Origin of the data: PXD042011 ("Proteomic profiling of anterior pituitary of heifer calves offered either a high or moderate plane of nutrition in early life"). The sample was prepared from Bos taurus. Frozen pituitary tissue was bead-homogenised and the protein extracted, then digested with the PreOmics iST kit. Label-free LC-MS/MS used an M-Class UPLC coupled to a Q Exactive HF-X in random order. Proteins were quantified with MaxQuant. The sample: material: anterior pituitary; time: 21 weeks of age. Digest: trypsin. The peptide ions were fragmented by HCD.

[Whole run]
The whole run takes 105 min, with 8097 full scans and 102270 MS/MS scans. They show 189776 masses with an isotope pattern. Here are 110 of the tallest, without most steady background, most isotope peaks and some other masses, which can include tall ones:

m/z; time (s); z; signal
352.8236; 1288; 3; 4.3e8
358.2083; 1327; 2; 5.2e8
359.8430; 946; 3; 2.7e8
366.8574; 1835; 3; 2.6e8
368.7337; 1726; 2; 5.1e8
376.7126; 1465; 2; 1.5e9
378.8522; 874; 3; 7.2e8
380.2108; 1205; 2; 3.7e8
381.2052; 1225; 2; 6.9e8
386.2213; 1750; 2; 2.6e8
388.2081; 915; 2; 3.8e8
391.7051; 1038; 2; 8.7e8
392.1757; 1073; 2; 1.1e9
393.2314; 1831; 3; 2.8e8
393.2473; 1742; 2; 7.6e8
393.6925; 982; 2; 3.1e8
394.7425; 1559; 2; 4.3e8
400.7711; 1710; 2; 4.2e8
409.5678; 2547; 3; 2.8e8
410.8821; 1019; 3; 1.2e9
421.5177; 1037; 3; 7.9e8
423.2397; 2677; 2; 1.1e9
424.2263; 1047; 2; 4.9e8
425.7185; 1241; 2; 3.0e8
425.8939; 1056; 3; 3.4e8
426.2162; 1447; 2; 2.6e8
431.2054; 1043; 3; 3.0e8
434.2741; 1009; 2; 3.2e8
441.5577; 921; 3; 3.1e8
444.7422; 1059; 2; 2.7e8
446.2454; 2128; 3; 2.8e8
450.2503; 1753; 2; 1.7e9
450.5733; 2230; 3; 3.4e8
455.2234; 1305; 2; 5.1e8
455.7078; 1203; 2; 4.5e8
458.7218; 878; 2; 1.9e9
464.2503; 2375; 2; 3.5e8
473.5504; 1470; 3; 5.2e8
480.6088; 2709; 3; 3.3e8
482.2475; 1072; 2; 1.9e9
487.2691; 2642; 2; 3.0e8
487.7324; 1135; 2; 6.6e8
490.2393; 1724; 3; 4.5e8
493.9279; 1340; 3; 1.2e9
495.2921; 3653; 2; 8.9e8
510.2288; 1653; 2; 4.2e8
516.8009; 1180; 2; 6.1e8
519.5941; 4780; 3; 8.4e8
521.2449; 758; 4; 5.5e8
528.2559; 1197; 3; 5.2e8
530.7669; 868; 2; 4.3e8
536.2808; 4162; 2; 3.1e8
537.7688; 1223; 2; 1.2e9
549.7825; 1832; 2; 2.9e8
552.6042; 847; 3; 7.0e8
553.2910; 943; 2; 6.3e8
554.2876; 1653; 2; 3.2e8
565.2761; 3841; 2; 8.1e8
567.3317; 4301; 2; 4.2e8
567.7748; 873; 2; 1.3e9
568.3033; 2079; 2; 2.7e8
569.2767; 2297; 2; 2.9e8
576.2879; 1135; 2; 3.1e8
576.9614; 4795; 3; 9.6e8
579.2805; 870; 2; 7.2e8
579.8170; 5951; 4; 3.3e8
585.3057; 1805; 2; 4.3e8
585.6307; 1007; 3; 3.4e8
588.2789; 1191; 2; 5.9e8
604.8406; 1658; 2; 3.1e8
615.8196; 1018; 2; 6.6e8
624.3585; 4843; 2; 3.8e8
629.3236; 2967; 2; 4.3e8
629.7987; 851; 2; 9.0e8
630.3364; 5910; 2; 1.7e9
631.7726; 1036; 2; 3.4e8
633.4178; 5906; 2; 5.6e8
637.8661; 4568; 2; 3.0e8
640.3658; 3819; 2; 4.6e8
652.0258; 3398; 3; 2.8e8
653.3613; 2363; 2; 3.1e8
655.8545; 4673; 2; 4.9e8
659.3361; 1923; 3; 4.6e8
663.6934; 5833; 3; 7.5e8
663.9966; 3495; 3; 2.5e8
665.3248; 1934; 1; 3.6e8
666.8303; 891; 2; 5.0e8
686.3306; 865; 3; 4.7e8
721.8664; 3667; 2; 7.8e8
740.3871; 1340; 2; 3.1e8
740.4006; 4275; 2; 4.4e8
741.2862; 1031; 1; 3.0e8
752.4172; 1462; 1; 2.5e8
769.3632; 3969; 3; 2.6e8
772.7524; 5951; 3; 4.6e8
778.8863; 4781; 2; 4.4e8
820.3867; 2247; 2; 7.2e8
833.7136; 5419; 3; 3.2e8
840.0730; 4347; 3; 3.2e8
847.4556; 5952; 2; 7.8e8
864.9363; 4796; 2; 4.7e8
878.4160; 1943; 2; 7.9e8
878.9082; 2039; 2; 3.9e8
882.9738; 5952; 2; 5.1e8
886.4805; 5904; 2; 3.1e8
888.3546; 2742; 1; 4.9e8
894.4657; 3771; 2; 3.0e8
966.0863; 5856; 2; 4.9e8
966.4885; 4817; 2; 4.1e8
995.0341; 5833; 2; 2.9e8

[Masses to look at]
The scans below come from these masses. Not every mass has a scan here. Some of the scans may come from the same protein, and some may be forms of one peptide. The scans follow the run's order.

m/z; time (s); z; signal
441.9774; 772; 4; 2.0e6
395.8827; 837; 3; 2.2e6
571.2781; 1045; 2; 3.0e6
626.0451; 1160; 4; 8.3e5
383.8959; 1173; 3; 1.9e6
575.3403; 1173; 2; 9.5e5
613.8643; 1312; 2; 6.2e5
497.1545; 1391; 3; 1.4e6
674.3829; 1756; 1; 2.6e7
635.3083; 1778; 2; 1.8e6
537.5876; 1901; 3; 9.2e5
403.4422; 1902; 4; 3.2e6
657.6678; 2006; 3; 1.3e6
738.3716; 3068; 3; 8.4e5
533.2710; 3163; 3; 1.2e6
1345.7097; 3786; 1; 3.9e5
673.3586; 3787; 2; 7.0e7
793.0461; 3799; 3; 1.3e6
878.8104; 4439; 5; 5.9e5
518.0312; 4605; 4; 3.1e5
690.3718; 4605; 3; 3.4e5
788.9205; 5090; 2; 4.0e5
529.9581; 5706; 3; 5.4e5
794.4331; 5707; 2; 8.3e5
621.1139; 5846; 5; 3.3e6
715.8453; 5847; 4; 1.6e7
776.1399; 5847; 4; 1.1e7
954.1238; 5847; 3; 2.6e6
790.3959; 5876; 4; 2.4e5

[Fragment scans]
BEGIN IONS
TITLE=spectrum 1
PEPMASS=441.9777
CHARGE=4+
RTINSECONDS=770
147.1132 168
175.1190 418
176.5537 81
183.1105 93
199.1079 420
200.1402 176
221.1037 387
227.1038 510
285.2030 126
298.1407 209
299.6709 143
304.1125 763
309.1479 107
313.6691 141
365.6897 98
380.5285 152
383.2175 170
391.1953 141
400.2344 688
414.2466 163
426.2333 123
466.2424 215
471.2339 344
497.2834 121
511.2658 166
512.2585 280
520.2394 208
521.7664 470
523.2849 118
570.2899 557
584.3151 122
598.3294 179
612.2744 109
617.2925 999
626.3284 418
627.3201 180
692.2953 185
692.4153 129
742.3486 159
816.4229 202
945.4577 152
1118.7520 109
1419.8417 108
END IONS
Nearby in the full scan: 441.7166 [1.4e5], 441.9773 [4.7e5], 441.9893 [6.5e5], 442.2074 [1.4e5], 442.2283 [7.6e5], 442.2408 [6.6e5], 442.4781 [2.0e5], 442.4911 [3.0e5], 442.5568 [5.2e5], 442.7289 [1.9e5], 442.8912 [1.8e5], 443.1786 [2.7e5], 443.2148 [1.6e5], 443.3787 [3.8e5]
What each peak is:
175.1190 y1 +R
391.1953 y3 +SE
520.2394 y4 +E
617.2925 y5 +P
309.1479 y5^2
816.4229 y7 +AK
945.4577 y8 +E
521.7664 y9^2 +P
570.2899 y10^2 +P
380.5285 y10^3
285.2030 b2 +RK
400.2344 b3 +D
497.2834 b4 +P
626.3284 b5 +E
313.6691 b5^2
466.2424 b8-H2O^2
598.3294 a5
199.1079 PE-CO internal
200.1402 AK internal
227.1038 PE internal
298.1407 PEA internal
426.2333 PEAK internal
523.2849 PPEAK internal
Matches:
#1 RKDPEPPEAKPESER | very high

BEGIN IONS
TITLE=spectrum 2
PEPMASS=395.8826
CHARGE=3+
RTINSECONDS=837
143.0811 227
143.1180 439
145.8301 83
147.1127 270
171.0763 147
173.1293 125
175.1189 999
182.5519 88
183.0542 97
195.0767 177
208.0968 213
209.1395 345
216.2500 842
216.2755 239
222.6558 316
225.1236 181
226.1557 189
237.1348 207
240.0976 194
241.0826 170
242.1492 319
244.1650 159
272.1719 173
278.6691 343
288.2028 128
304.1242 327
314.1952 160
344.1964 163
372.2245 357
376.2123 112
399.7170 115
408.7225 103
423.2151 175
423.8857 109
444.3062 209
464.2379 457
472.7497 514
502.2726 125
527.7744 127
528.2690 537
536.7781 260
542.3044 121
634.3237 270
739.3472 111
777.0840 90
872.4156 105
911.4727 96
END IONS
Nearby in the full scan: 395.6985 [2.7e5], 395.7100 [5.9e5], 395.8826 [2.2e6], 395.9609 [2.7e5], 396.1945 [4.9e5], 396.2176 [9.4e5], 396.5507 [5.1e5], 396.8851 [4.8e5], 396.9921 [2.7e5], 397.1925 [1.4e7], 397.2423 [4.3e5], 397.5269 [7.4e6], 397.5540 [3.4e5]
What each peak is:
175.1189 y1 +R
444.3062 y3 +LR
222.6558 y3^2
344.1964 y5^2 +QD
408.7225 y6^2 +E
472.7497 y7^2 +Q
536.7781 y8^2 +Q
242.1492 b2 +LQ
314.1952 y2-NH3
542.3044 y4-NH3
399.7170 y6-H2O^2
464.2379 y7-NH3^2
527.7744 y8-H2O^2
528.2690 y8-NH3^2
225.1236 b2-NH3
Matches:
#1 LQQEQDLRR | very high

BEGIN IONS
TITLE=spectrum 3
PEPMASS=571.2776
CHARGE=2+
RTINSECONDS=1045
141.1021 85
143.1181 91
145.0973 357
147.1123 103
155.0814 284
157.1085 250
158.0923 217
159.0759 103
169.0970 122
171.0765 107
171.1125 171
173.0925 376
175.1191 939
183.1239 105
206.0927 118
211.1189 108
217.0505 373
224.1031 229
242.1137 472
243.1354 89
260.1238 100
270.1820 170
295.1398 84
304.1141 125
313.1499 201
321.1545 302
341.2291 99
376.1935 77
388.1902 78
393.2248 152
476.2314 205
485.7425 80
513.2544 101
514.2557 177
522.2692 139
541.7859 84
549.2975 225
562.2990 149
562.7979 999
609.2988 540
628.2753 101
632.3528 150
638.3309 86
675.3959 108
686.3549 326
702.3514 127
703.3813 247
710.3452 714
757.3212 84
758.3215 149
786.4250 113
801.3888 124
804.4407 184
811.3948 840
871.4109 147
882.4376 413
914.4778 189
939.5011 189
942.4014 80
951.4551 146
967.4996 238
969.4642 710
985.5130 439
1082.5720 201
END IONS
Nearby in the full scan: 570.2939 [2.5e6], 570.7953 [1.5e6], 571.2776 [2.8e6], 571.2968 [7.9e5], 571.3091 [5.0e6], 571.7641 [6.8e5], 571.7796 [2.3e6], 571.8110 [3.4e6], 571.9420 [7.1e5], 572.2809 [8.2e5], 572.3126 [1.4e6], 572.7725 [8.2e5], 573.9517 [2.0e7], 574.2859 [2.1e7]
What each peak is:
175.1191 y1 +R
393.2248 y3 +FA
522.2692 y4 +E
609.2988 y5 +S
710.3452 y6 +T
811.3948 y7 +T
882.4376 y8 +A
969.4642 y9 +S
173.0925 b2 +AT
260.1238 b3 +S
157.1085 y1-H2O
158.0923 y1-NH3
951.4551 y9-H2O
476.2314 y9-H2O^2
155.0814 b2-H2O
242.1137 b3-H2O
313.1499 b4-H2O
145.0973 a2
159.0759 SA internal
Matches:
#1 ATSATTSEFAR | very high

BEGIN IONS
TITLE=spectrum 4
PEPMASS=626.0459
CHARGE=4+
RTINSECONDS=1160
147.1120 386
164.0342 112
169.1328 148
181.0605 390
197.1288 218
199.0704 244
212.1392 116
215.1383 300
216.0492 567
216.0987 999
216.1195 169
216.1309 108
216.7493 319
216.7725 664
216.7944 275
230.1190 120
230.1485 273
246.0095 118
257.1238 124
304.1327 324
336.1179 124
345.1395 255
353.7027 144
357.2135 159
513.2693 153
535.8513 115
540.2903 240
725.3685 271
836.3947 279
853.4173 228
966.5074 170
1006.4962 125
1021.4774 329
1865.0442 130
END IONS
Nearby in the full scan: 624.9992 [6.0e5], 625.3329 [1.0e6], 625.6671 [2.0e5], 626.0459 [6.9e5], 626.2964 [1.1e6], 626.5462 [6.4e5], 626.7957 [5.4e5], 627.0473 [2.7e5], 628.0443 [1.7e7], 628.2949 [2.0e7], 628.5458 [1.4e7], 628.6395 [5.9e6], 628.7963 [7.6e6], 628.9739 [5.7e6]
What each peak is:
147.1120 y1 +K
540.2903 y4 +HQQ
725.3685 y6 +NA
853.4173 y7 +Q
966.5074 y8 +L
216.0987 b2 +SQ
345.1395 b3 +E
836.3947 y7-NH3
199.0704 b2-NH3
Matches:
#1 SQEIDNHQHEMSVLQNAHQQK | high

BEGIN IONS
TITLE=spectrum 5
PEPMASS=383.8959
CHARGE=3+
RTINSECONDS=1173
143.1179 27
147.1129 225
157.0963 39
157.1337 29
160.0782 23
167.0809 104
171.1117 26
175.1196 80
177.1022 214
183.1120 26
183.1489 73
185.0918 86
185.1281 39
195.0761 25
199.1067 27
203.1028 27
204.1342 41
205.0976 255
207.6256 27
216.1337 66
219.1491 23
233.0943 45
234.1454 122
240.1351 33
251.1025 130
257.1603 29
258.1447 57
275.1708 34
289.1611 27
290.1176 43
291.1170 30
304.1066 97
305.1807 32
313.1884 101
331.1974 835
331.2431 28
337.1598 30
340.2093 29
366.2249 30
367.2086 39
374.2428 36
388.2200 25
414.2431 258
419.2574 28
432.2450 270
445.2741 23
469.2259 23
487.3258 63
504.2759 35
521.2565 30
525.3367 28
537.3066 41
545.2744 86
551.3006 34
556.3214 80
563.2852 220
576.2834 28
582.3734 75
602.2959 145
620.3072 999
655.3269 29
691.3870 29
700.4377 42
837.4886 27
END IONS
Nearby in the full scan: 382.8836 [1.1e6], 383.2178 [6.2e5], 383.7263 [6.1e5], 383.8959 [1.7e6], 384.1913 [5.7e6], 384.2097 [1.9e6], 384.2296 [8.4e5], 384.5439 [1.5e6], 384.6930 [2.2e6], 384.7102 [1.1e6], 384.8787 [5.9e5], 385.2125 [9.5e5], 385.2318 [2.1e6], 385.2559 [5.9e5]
What each peak is:
147.1129 y1 +K
275.1708 y2 +Q
445.2741 y4 +GI
700.4377 y7 +ALA
837.4886 y8 +H
419.2574 y8^2
185.1281 b2 +LA
313.1884 b3 +Q
257.1603 y2-H2O
258.1447 y2-NH3
157.1337 a2
Matches:
#1 LAQHALAGIQK | high
Apparently also in the isolation window: FGMTPSK (2+, m/z 384.19): b2 205.0976, y2 234.1454, y3 331.1974, y4 432.2450, y5 563.2852, y6 620.3072

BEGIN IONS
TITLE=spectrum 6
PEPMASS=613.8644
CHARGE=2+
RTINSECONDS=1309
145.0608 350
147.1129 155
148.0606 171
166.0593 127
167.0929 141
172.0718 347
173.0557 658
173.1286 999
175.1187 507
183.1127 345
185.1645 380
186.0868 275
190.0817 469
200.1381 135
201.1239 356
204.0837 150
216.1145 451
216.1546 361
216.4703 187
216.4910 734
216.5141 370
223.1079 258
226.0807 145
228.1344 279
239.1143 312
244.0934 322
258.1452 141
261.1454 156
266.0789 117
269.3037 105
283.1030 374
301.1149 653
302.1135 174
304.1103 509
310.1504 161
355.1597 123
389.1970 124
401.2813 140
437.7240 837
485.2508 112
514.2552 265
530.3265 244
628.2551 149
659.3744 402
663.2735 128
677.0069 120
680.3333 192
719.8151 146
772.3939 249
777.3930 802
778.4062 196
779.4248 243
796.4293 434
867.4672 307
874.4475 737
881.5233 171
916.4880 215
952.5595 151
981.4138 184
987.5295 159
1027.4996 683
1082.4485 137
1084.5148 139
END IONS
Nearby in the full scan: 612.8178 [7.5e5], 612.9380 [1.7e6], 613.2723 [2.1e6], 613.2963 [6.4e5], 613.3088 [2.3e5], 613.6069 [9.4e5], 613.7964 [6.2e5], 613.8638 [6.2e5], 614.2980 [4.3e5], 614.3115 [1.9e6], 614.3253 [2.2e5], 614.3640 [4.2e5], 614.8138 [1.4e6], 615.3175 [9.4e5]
What each peak is:
147.1129 y1 +K
530.3265 y5
485.2508 b4
881.5233 b8
952.5595 b9 +A
258.1452 y2-NH3
Matches:
#1 RAQEVLLAAQK | moderate

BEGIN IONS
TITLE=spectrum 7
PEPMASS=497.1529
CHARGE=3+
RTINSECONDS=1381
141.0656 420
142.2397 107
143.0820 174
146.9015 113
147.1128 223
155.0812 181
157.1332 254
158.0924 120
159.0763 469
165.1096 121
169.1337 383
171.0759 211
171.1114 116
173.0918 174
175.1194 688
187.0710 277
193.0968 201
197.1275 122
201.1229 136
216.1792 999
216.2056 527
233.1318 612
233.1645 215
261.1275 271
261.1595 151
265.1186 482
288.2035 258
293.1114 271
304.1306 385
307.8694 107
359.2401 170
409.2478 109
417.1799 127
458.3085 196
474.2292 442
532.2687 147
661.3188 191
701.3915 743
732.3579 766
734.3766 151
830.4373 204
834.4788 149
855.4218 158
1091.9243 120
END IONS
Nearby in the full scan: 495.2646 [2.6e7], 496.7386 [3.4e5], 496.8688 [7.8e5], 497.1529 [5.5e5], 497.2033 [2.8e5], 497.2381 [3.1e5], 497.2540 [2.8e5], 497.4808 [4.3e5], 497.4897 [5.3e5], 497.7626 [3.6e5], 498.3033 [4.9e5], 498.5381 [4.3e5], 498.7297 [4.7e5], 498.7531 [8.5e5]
What each peak is: none
Matches: not identified

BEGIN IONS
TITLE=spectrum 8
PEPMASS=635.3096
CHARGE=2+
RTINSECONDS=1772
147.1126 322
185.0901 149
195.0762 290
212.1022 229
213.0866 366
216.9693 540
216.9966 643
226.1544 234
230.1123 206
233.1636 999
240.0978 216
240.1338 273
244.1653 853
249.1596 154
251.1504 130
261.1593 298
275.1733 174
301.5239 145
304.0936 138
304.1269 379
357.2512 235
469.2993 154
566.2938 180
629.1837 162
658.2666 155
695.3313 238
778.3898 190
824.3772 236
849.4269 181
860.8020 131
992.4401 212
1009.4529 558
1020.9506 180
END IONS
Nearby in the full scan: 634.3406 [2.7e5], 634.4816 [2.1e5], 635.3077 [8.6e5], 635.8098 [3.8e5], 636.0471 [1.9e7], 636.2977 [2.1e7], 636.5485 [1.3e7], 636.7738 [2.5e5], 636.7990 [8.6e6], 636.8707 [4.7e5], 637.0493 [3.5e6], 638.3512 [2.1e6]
What each peak is:
147.1126 y1 +K
275.1733 y2 +Q
566.2938 y4 +YQ
695.3313 y5 +E
824.3772 y6 +E
1009.4529 y8 +NA
261.1593 b2 +FL
992.4401 y8-NH3
233.1636 a2
Matches:
#1 FLNAEEYQQK | very high

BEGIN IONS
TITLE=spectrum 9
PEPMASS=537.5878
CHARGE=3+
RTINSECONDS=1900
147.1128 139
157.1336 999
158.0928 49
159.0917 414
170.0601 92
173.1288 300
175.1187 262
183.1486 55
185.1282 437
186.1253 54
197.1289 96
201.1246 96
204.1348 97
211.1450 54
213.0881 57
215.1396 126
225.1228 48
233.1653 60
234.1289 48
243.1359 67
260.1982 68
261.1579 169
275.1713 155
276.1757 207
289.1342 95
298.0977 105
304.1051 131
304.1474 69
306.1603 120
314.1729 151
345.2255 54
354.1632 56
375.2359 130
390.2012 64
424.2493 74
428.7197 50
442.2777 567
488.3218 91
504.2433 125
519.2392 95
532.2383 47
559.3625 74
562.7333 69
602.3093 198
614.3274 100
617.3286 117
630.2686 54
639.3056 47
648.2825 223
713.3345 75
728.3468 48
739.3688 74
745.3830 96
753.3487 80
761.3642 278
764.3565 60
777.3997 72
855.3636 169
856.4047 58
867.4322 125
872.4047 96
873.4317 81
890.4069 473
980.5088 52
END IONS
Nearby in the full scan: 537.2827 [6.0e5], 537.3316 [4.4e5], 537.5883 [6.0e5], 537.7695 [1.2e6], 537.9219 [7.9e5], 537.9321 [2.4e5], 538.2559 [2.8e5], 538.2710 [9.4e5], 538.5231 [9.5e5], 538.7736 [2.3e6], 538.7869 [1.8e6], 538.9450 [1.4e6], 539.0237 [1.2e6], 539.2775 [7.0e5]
What each peak is:
175.1187 y1 +R
345.2255 y3 +GI
442.2777 y4 +P
602.3093 y5 +C(+57.02)
739.3688 y6 +H
867.4322 y7 +Q
980.5088 y8 +I
639.3056 y10^2 +C(+57.02)H
158.0928 y1-NH3
855.3636 b6-NH3
306.1603 a2
159.0917 W immonium
Matches:
#1 WFC(+57.02)HIQHC(+57.02)PGIR | very high
Apparently also in the isolation window: AIEIEEENK (2+, m/z 537.77): y1 147.1128, b2 185.1282, y2 261.1579, b3 314.1729, y3 390.2012, y4 519.2392, y5 648.2825, y6 761.3642, y7 890.4069

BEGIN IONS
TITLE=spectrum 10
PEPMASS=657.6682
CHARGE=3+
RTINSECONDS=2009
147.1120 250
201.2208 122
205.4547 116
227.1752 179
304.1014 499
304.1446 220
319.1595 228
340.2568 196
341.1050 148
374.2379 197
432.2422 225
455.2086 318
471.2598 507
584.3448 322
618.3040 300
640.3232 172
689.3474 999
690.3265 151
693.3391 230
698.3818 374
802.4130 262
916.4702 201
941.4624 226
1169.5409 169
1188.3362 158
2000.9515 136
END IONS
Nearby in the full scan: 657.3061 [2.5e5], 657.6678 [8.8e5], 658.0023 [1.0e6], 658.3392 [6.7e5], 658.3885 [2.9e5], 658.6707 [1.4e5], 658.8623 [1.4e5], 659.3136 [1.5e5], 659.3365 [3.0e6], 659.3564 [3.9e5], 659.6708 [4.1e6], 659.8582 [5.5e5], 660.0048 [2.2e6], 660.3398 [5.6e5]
What each peak is:
147.1120 y1 +K
374.2379 y3 +NL
618.3040 y5 +ED
689.3474 y6 +A
802.4130 y7 +L
916.4702 y8 +N
471.2598 b4
584.3448 b5 +L
698.3818 b6 +N
941.4624 b8 +QD
1169.5409 b10 +NN
Matches:
#1 RLSNLNQDNNLAEDNLK | very high

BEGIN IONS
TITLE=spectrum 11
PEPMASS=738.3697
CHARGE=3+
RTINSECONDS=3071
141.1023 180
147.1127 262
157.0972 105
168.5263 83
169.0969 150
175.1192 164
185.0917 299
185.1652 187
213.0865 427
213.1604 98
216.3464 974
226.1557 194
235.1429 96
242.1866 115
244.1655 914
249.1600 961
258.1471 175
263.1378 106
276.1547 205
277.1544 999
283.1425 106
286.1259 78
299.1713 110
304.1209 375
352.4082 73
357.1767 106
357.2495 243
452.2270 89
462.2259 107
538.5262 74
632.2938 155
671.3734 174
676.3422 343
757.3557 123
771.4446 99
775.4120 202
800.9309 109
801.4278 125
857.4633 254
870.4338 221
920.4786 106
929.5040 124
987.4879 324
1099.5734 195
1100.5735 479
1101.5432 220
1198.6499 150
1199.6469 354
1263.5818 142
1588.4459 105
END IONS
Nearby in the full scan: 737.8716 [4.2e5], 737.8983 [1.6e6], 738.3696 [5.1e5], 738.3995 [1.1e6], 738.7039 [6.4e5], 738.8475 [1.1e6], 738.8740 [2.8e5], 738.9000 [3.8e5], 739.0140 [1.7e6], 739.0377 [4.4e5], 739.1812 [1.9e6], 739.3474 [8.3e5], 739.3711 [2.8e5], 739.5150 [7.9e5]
What each peak is:
175.1192 y1 +R
676.3422 y5
775.4120 y6 +V
987.4879 y8 +PD
1101.5432 y9 +N
757.3557 b6
870.4338 b7 +I
Matches:
#1 QRQENTIIENPDVPQEFR | high

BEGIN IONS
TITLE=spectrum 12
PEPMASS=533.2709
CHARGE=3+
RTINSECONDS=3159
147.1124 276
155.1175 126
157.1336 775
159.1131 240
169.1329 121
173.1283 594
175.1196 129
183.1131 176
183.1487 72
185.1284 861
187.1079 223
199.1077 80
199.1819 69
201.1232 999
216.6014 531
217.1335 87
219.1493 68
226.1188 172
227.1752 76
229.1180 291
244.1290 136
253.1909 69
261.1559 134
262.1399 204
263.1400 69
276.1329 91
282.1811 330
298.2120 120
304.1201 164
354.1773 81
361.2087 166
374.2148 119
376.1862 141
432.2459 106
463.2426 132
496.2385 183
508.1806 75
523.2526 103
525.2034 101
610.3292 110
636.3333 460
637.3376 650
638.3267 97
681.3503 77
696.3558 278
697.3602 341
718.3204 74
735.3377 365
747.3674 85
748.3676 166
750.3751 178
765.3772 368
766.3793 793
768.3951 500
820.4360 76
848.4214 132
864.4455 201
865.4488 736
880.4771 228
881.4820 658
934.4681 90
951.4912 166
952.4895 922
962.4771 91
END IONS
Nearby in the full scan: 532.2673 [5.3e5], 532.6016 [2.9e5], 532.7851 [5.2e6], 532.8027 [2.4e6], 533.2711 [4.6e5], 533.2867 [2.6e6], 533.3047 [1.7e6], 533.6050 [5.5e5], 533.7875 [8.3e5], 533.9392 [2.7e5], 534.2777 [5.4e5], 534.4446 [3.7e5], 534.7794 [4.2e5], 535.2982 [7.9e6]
What each peak is:
261.1559 y2 +KN
376.1862 y3 +D
523.2526 y4 +F
750.3751 y6 +LN
525.2034 b5
735.3377 b7 +PI
848.4214 b8 +I
244.1290 y2-NH3
508.1806 b5-NH3
718.3204 b7-NH3
Matches:
#1 NTGHDPIILNFDKN | high

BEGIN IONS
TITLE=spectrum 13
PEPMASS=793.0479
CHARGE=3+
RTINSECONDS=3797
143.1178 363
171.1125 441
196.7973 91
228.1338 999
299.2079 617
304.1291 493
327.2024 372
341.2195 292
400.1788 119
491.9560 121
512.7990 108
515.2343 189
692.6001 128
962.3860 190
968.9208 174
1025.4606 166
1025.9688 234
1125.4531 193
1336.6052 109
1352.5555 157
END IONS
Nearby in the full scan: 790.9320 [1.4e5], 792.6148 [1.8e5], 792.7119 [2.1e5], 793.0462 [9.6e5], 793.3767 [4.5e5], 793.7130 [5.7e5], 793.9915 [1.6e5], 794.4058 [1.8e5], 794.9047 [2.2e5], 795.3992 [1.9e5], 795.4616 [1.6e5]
What each peak is:
515.2343 y4
962.3860 y8
1125.4531 y9 +Y
1352.5555 y11 +NL
968.9208 y17^2
1025.4606 y18^2 +L
171.1125 b2 +VA
228.1338 b3 +G
327.2024 b4 +V
143.1178 a2
299.2079 a4
341.2195 AGVL internal
1025.9688 y18^2 iso1
Matches:
#1 VAGVLGFAATHNLYSMNDC(+57.02)AHK picked at isotope +1 | high

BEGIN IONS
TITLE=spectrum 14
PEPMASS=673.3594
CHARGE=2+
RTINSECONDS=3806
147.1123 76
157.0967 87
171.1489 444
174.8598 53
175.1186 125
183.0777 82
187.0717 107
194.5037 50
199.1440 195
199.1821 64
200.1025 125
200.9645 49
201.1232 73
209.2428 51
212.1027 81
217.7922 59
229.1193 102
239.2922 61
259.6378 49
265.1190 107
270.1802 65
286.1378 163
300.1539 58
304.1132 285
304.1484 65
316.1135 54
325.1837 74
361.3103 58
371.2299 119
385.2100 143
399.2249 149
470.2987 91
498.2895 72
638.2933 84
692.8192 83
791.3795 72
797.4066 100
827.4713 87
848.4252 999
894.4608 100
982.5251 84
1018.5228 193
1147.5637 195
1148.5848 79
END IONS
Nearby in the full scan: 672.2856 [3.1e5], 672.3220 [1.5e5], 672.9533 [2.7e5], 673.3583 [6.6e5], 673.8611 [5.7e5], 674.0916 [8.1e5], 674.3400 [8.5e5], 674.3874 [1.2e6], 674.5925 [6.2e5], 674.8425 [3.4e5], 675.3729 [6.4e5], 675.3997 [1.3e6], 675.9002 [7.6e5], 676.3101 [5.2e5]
What each peak is:
175.1186 y1 +R
638.2933 y5
848.4252 y7 +PI
1018.5228 y9 +GL
1147.5637 y10 +E
199.1440 b2 +VV
385.2100 b4 +EG
498.2895 b5 +L
171.1489 a2
470.2987 a5
187.0717 EG internal
201.1232 VE-CO internal
229.1193 VE internal
286.1378 VEG internal
300.1539 EGL internal
325.1837 PIN internal
399.2249 VEGL internal
Matches:
#1 VVEGLPINDFSR | very high

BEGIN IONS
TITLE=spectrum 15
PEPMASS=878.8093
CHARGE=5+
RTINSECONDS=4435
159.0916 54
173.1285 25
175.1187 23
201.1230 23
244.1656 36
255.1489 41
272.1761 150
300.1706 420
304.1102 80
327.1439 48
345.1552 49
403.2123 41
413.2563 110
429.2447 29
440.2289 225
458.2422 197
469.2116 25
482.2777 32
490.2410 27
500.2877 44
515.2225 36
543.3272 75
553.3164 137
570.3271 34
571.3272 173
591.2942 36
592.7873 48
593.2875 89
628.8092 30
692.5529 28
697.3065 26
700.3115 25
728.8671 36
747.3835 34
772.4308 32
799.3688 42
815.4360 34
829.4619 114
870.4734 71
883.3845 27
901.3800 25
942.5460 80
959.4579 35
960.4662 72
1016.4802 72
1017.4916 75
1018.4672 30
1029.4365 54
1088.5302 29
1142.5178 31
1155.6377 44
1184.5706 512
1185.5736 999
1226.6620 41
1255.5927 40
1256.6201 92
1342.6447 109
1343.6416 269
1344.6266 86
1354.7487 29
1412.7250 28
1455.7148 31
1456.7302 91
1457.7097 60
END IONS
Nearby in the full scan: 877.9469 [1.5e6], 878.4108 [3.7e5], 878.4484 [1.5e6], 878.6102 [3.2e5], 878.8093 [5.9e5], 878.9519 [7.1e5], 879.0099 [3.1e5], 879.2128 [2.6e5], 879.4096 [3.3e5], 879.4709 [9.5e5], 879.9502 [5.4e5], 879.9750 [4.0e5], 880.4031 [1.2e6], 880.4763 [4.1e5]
What each peak is:
244.1656 y2 +PK
429.2447 y4 +GQ
815.4360 y7 +SWL
1412.7250 y12
901.3800 b8
1029.4365 b9 +Q
515.2225 b9^2
1142.5178 b10 +I
700.3115 b12^2 +QE
469.2116 b4-H2O
697.3065 b6-H2O
159.0916 W immonium
Matches:
#1 ENSRPMGEQIQEPESEHGSEPDFLHNPQMQISWLGQPK picked at isotope +3 | low

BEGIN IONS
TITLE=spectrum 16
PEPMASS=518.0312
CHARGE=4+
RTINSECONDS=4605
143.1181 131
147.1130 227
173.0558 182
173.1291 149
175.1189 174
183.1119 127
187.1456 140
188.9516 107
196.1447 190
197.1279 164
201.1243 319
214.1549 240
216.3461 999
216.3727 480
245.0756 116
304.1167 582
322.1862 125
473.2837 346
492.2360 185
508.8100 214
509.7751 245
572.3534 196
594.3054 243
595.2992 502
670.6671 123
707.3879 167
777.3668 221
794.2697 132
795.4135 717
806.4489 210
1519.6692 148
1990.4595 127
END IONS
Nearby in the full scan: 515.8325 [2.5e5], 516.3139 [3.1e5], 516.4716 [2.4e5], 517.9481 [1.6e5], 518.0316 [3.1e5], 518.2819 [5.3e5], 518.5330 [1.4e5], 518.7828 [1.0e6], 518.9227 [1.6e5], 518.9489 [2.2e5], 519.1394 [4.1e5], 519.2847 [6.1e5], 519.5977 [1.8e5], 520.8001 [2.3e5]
What each peak is:
147.1130 y1 +K
492.2360 y4 +ETD
777.3668 y7 +DGL
473.2837 b8^2
508.8100 b9^2 +A
197.1279 b2-H2O
187.1456 a2
Matches:
#1 TLRHPNILAYIDGLETDK | high

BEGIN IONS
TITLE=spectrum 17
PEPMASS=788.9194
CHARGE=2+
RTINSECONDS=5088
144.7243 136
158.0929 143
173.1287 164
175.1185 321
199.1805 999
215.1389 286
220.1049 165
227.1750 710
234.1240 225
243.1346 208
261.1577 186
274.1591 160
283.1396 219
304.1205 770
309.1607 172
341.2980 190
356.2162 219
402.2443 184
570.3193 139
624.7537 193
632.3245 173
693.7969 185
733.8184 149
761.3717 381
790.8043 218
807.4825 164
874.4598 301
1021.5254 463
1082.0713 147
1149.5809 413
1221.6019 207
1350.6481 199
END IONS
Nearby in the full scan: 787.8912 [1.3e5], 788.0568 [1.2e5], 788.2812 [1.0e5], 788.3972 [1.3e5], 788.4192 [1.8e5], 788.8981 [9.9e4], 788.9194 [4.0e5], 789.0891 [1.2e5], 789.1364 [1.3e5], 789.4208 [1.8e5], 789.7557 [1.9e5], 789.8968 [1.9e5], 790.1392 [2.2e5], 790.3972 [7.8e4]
What each peak is:
175.1185 y1 +R
402.2443 y3 +LN
761.3717 y6 +C(+57.02)QA
874.4598 y7 +I
1021.5254 y8 +F
1149.5809 y10 +GA
227.1750 b2 +LL
356.2162 b3 +E
158.0929 y1-NH3
199.1805 a2
215.1389 LE-CO internal
243.1346 LE internal
261.1577 FI internal
Matches:
#1 LLEAGAFIC(+57.02)QALNR picked at isotope +1 | very high

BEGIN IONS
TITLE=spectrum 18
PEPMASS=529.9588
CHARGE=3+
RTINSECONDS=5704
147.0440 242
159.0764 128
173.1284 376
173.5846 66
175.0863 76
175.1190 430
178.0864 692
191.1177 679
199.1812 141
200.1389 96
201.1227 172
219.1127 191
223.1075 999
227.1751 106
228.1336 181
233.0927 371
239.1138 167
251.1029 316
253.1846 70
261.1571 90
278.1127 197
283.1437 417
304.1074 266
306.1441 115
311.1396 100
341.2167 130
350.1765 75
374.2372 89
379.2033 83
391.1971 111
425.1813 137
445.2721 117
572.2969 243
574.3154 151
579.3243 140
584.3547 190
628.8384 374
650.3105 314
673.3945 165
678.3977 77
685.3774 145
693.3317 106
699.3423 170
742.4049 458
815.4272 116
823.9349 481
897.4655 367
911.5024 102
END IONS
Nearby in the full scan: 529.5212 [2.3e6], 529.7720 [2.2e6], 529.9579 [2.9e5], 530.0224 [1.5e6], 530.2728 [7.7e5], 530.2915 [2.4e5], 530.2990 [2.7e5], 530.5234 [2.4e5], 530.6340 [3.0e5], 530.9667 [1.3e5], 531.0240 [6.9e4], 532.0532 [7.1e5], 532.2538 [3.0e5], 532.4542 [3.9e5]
What each peak is:
261.1571 y2 +NK
374.2372 y3 +L
445.2721 y4 +A
574.3154 y5 +E
673.3945 y6 +V
201.1227 b2 +SI
685.3774 y13-H2O^2
742.4049 y14-NH3^2
897.4655 b9-H2O
173.1284 a2
Matches:
#1 SIQESIGSIVEALNK | high

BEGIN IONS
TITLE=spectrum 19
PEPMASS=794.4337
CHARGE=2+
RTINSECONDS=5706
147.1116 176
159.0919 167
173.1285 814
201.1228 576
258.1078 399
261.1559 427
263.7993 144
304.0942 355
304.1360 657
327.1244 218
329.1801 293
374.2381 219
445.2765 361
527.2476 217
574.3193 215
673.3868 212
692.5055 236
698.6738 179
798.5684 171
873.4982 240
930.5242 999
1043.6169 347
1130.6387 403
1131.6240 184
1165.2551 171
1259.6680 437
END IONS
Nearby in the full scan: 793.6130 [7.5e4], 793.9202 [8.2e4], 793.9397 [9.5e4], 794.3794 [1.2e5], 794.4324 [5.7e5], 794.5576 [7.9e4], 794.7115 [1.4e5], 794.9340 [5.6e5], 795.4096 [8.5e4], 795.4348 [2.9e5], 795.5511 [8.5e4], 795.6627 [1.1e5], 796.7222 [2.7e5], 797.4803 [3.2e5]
Same neutral mass as scan 18, at another charge and at about the same time. Recurring here: that scan's b2, y2, y3, y4, y5 and y6.
What each peak is:
147.1116 y1 +K
261.1559 y2 +N
374.2381 y3 +L
445.2765 y4 +A
574.3193 y5 +E
673.3868 y6 +V
873.4982 y8 +SI
930.5242 y9 +G
1043.6169 y10 +I
1130.6387 y11 +S
1259.6680 y12 +E
201.1228 b2 +SI
329.1801 b3 +Q
527.2476 b5-H2O
173.1285 a2
258.1078 QE internal
Matches:
#1 SIQESIGSIVEALNK | very high

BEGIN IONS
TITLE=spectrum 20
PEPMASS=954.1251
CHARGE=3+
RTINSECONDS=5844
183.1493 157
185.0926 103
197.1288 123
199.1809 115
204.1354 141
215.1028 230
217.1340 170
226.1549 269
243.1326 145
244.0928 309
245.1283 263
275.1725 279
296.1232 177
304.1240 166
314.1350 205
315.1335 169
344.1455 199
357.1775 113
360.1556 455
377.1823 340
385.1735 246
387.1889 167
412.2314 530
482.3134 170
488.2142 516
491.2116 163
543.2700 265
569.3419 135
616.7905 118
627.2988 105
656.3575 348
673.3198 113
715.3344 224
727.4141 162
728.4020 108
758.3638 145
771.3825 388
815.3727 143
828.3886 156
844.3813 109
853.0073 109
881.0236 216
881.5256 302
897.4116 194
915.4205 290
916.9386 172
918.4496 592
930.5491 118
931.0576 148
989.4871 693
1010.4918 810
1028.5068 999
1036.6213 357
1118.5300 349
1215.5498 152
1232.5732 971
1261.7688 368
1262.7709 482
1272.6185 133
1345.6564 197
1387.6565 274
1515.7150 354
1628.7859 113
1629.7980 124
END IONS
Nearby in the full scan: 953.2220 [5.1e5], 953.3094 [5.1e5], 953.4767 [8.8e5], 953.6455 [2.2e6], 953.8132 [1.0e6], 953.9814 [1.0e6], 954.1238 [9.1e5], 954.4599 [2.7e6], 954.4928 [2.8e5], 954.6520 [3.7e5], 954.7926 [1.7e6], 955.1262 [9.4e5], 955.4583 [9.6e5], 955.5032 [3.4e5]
What each peak is:
204.1354 y2 +GK
275.1725 y3 +A
412.2314 y4 +H
543.2700 y5 +M
656.3575 y6 +L
771.3825 y7 +D
918.4496 y8 +F
989.4871 y9 +A
1118.5300 y10 +E
1232.5732 y11 +N
616.7905 y11^2
1345.6564 y12 +I
916.9386 y16^2
215.1028 b2 +VD
344.1455 b3 +E
491.2116 b4 +F
828.3886 b7 +VTH
915.4205 b8 +S
1028.5068 b9 +L
1272.6185 b11 +PF
1387.6565 b12 +D
1515.7150 b13 +Q
758.3638 b13^2
1628.7859 b14 +I
1215.5498 y11-NH3
897.4116 b8-H2O
1010.4918 b9-H2O
217.1340 PF-CO internal
244.0928 DQ internal
245.1283 PF internal
357.1775 DQI internal
360.1556 PFD internal
488.2142 PFDQ internal
1629.7980 b14 iso1
Matches:
#1 VDEFVTHSLPFDQINEAFDLMHAGK | very high

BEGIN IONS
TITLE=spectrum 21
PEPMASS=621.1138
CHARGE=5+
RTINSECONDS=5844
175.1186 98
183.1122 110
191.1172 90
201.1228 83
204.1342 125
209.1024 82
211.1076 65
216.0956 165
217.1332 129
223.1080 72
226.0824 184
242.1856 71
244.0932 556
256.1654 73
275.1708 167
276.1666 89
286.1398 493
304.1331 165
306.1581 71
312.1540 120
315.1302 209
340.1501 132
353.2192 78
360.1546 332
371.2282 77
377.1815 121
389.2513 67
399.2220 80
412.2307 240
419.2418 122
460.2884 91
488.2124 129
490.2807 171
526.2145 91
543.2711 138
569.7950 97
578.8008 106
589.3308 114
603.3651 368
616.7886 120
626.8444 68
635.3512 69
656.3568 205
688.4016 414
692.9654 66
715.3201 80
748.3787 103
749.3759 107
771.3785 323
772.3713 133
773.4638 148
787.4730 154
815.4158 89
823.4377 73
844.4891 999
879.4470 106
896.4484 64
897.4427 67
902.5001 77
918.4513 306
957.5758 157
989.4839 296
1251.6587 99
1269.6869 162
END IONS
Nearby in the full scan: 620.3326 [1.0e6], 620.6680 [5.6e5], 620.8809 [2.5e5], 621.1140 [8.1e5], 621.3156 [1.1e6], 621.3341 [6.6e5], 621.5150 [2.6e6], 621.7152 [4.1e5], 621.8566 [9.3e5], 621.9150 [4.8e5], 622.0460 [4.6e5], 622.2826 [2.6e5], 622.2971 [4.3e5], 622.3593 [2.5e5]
Compared with scan 20, this peptide measures about 241.18 Da heavier. Shared peaks include that scan's y3, y4, y5, y6, y7, y8, y9 and y11^2. Shifted by that mass: scan 20's b9 to 1269.6869 (b11 here).
What each peak is:
204.1342 y2 +GK
275.1708 y3 +A
412.2307 y4 +H
543.2711 y5 +M
656.3568 y6 +L
771.3785 y7 +D
918.4513 y8 +F
989.4839 y9 +A
616.7886 y11^2 +NE
242.1856 b2 +IK
578.8008 b10^2
1269.6869 b11 +L
635.3512 b11^2
897.4427 b23^3
569.7950 b10-H2O^2
1251.6587 b11-H2O
315.1302 NEA internal
360.1546 PFD internal
488.2124 PFDQ internal
Matches:
#1 IKVDEFVTHSLPFDQINEAFDLMHAGK | high
Apparently also in the isolation window: GDLIGVVEALTR (2+, m/z 621.86): y1 175.1186, y2 276.1666, b3 286.1398, y3 389.2513, b4 399.2220, y4 460.2884, y5 589.3308, y6 688.4016, y8 844.4891, y9 957.5758

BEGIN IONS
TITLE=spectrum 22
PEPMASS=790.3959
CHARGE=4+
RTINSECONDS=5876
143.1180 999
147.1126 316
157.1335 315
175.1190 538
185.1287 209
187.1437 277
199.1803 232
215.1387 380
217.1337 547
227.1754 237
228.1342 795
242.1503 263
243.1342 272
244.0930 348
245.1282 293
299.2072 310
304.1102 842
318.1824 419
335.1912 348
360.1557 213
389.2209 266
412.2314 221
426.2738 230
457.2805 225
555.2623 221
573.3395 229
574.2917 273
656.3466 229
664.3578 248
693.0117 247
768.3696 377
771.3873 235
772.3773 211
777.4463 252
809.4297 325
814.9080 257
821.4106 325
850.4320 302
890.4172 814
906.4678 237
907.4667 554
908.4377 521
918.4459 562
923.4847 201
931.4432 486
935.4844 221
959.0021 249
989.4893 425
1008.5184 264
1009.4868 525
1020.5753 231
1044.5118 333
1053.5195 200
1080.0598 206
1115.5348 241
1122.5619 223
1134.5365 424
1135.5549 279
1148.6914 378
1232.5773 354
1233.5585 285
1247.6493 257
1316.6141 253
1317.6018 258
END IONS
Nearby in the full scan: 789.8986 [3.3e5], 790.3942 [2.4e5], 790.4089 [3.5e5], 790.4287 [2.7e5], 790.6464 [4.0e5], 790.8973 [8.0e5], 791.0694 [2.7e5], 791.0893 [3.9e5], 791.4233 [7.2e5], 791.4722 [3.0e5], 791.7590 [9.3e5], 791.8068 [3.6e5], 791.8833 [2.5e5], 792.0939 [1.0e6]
What each peak is:
147.1126 y1 +K
412.2314 y4 +HAG
656.3466 y6 +LM
771.3873 y7 +D
918.4459 y8 +F
989.4893 y9 +A
1232.5773 y11 +NE
299.2072 b2 +IK(+57.02)
907.4667 b15^2
908.4377 y16-NH3^2
772.3773 b6-NH3
Matches:
#1 IK(+57.02)VDEFVTHSLPFDQINEAFDLMHAGK | very low
#2 (+57.02)-IKVDEFVTHSLPFDQINEAFDLMHAGK | very low
The doubt is over which residue is modified.

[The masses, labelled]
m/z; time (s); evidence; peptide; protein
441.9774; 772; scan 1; RKDPEPPEAKPESER; BORCS6
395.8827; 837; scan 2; LQQEQDLRR; PHIP
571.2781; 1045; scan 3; ATSATTSEFAR; HSD17B4
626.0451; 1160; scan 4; SQEIDNHQHEMSVLQNAHQQK; TRIP11
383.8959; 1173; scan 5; LAQHALAGIQK; ARFGEF3
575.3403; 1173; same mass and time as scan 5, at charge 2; LAQHALAGIQK; ARFGEF3
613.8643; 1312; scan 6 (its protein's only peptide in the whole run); RAQEVLLAAQK (uncertain); MRPS16, if the peptide is right (rests on one peptide)
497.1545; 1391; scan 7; unlabelled; -
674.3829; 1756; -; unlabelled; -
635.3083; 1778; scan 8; FLNAEEYQQK; SCYL1
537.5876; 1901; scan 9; WFC(+57.02)HIQHC(+57.02)PGIR; EEF1E1
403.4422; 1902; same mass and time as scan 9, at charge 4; WFC(+57.02)HIQHC(+57.02)PGIR; EEF1E1
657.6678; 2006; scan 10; RLSNLNQDNNLAEDNLK; TRIP11
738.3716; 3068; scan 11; QRQENTIIENPDVPQEFR; ARFGEF3
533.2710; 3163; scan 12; NTGHDPIILNFDKN; PRORSD1
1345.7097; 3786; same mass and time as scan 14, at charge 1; VVEGLPINDFSR; MDH1
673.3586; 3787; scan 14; VVEGLPINDFSR; MDH1
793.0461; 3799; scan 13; VAGVLGFAATHNLYSMNDC(+57.02)AHK picked at isotope +1; SCYL1
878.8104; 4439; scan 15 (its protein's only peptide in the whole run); ENSRPMGEQIQEPESEHGSEPDFLHNPQMQISWLGQPK picked at isotope +3 (uncertain); STAG1, if the peptide is right (rests on one peptide)
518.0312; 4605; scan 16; TLRHPNILAYIDGLETDK; SCYL1
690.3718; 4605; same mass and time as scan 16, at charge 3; TLRHPNILAYIDGLETDK; SCYL1
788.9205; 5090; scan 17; LLEAGAFIC(+57.02)QALNR picked at isotope +1; HMGCL
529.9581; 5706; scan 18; SIQESIGSIVEALNK; HSD17B4
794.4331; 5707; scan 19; SIQESIGSIVEALNK; HSD17B4
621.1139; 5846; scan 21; IKVDEFVTHSLPFDQINEAFDLMHAGK; ADH5
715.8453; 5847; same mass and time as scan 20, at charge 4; VDEFVTHSLPFDQINEAFDLMHAGK; ADH5
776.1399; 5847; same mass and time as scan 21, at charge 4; IKVDEFVTHSLPFDQINEAFDLMHAGK; ADH5
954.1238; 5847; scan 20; VDEFVTHSLPFDQINEAFDLMHAGK; ADH5
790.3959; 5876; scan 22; IK(+57.02)VDEFVTHSLPFDQINEAFDLMHAGK (only a guess); ADH5, if the peptide is right

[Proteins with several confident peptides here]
- Scans 3, 18 and 19: 2 peptides of Peroxisomal multifunctional enzyme type 2 (HSD17B4, A0AAA9TEQ9). These scans cover residues 287-301 and 316-326 of its 779 residues.
- Scans 4 and 10: 2 peptides of Thyroid hormone receptor interactor 11 (TRIP11, A0A3Q1MQ84). These scans cover residues 226-246 and 402-418 of its 1975 residues.
- Scans 5 and 11: 2 peptides of ARFGEF family member 3 (ARFGEF3, E1BPS4). These scans cover residues 64-74 and 176-193 of its 2176 residues.
- Scans 8, 13 and 16: 3 peptides of N-terminal kinase-like protein (SCYL1, A6QLH6). These scans cover residues 70-87, 340-349 and 485-506 of its 807 residues.
- Scans 20 and 21: 2 peptides of Alcohol dehydrogenase class-3 (ADH5, Q3ZC42). These scans cover residues 340-366 of its 374 residues. Scan 22 may belong here too.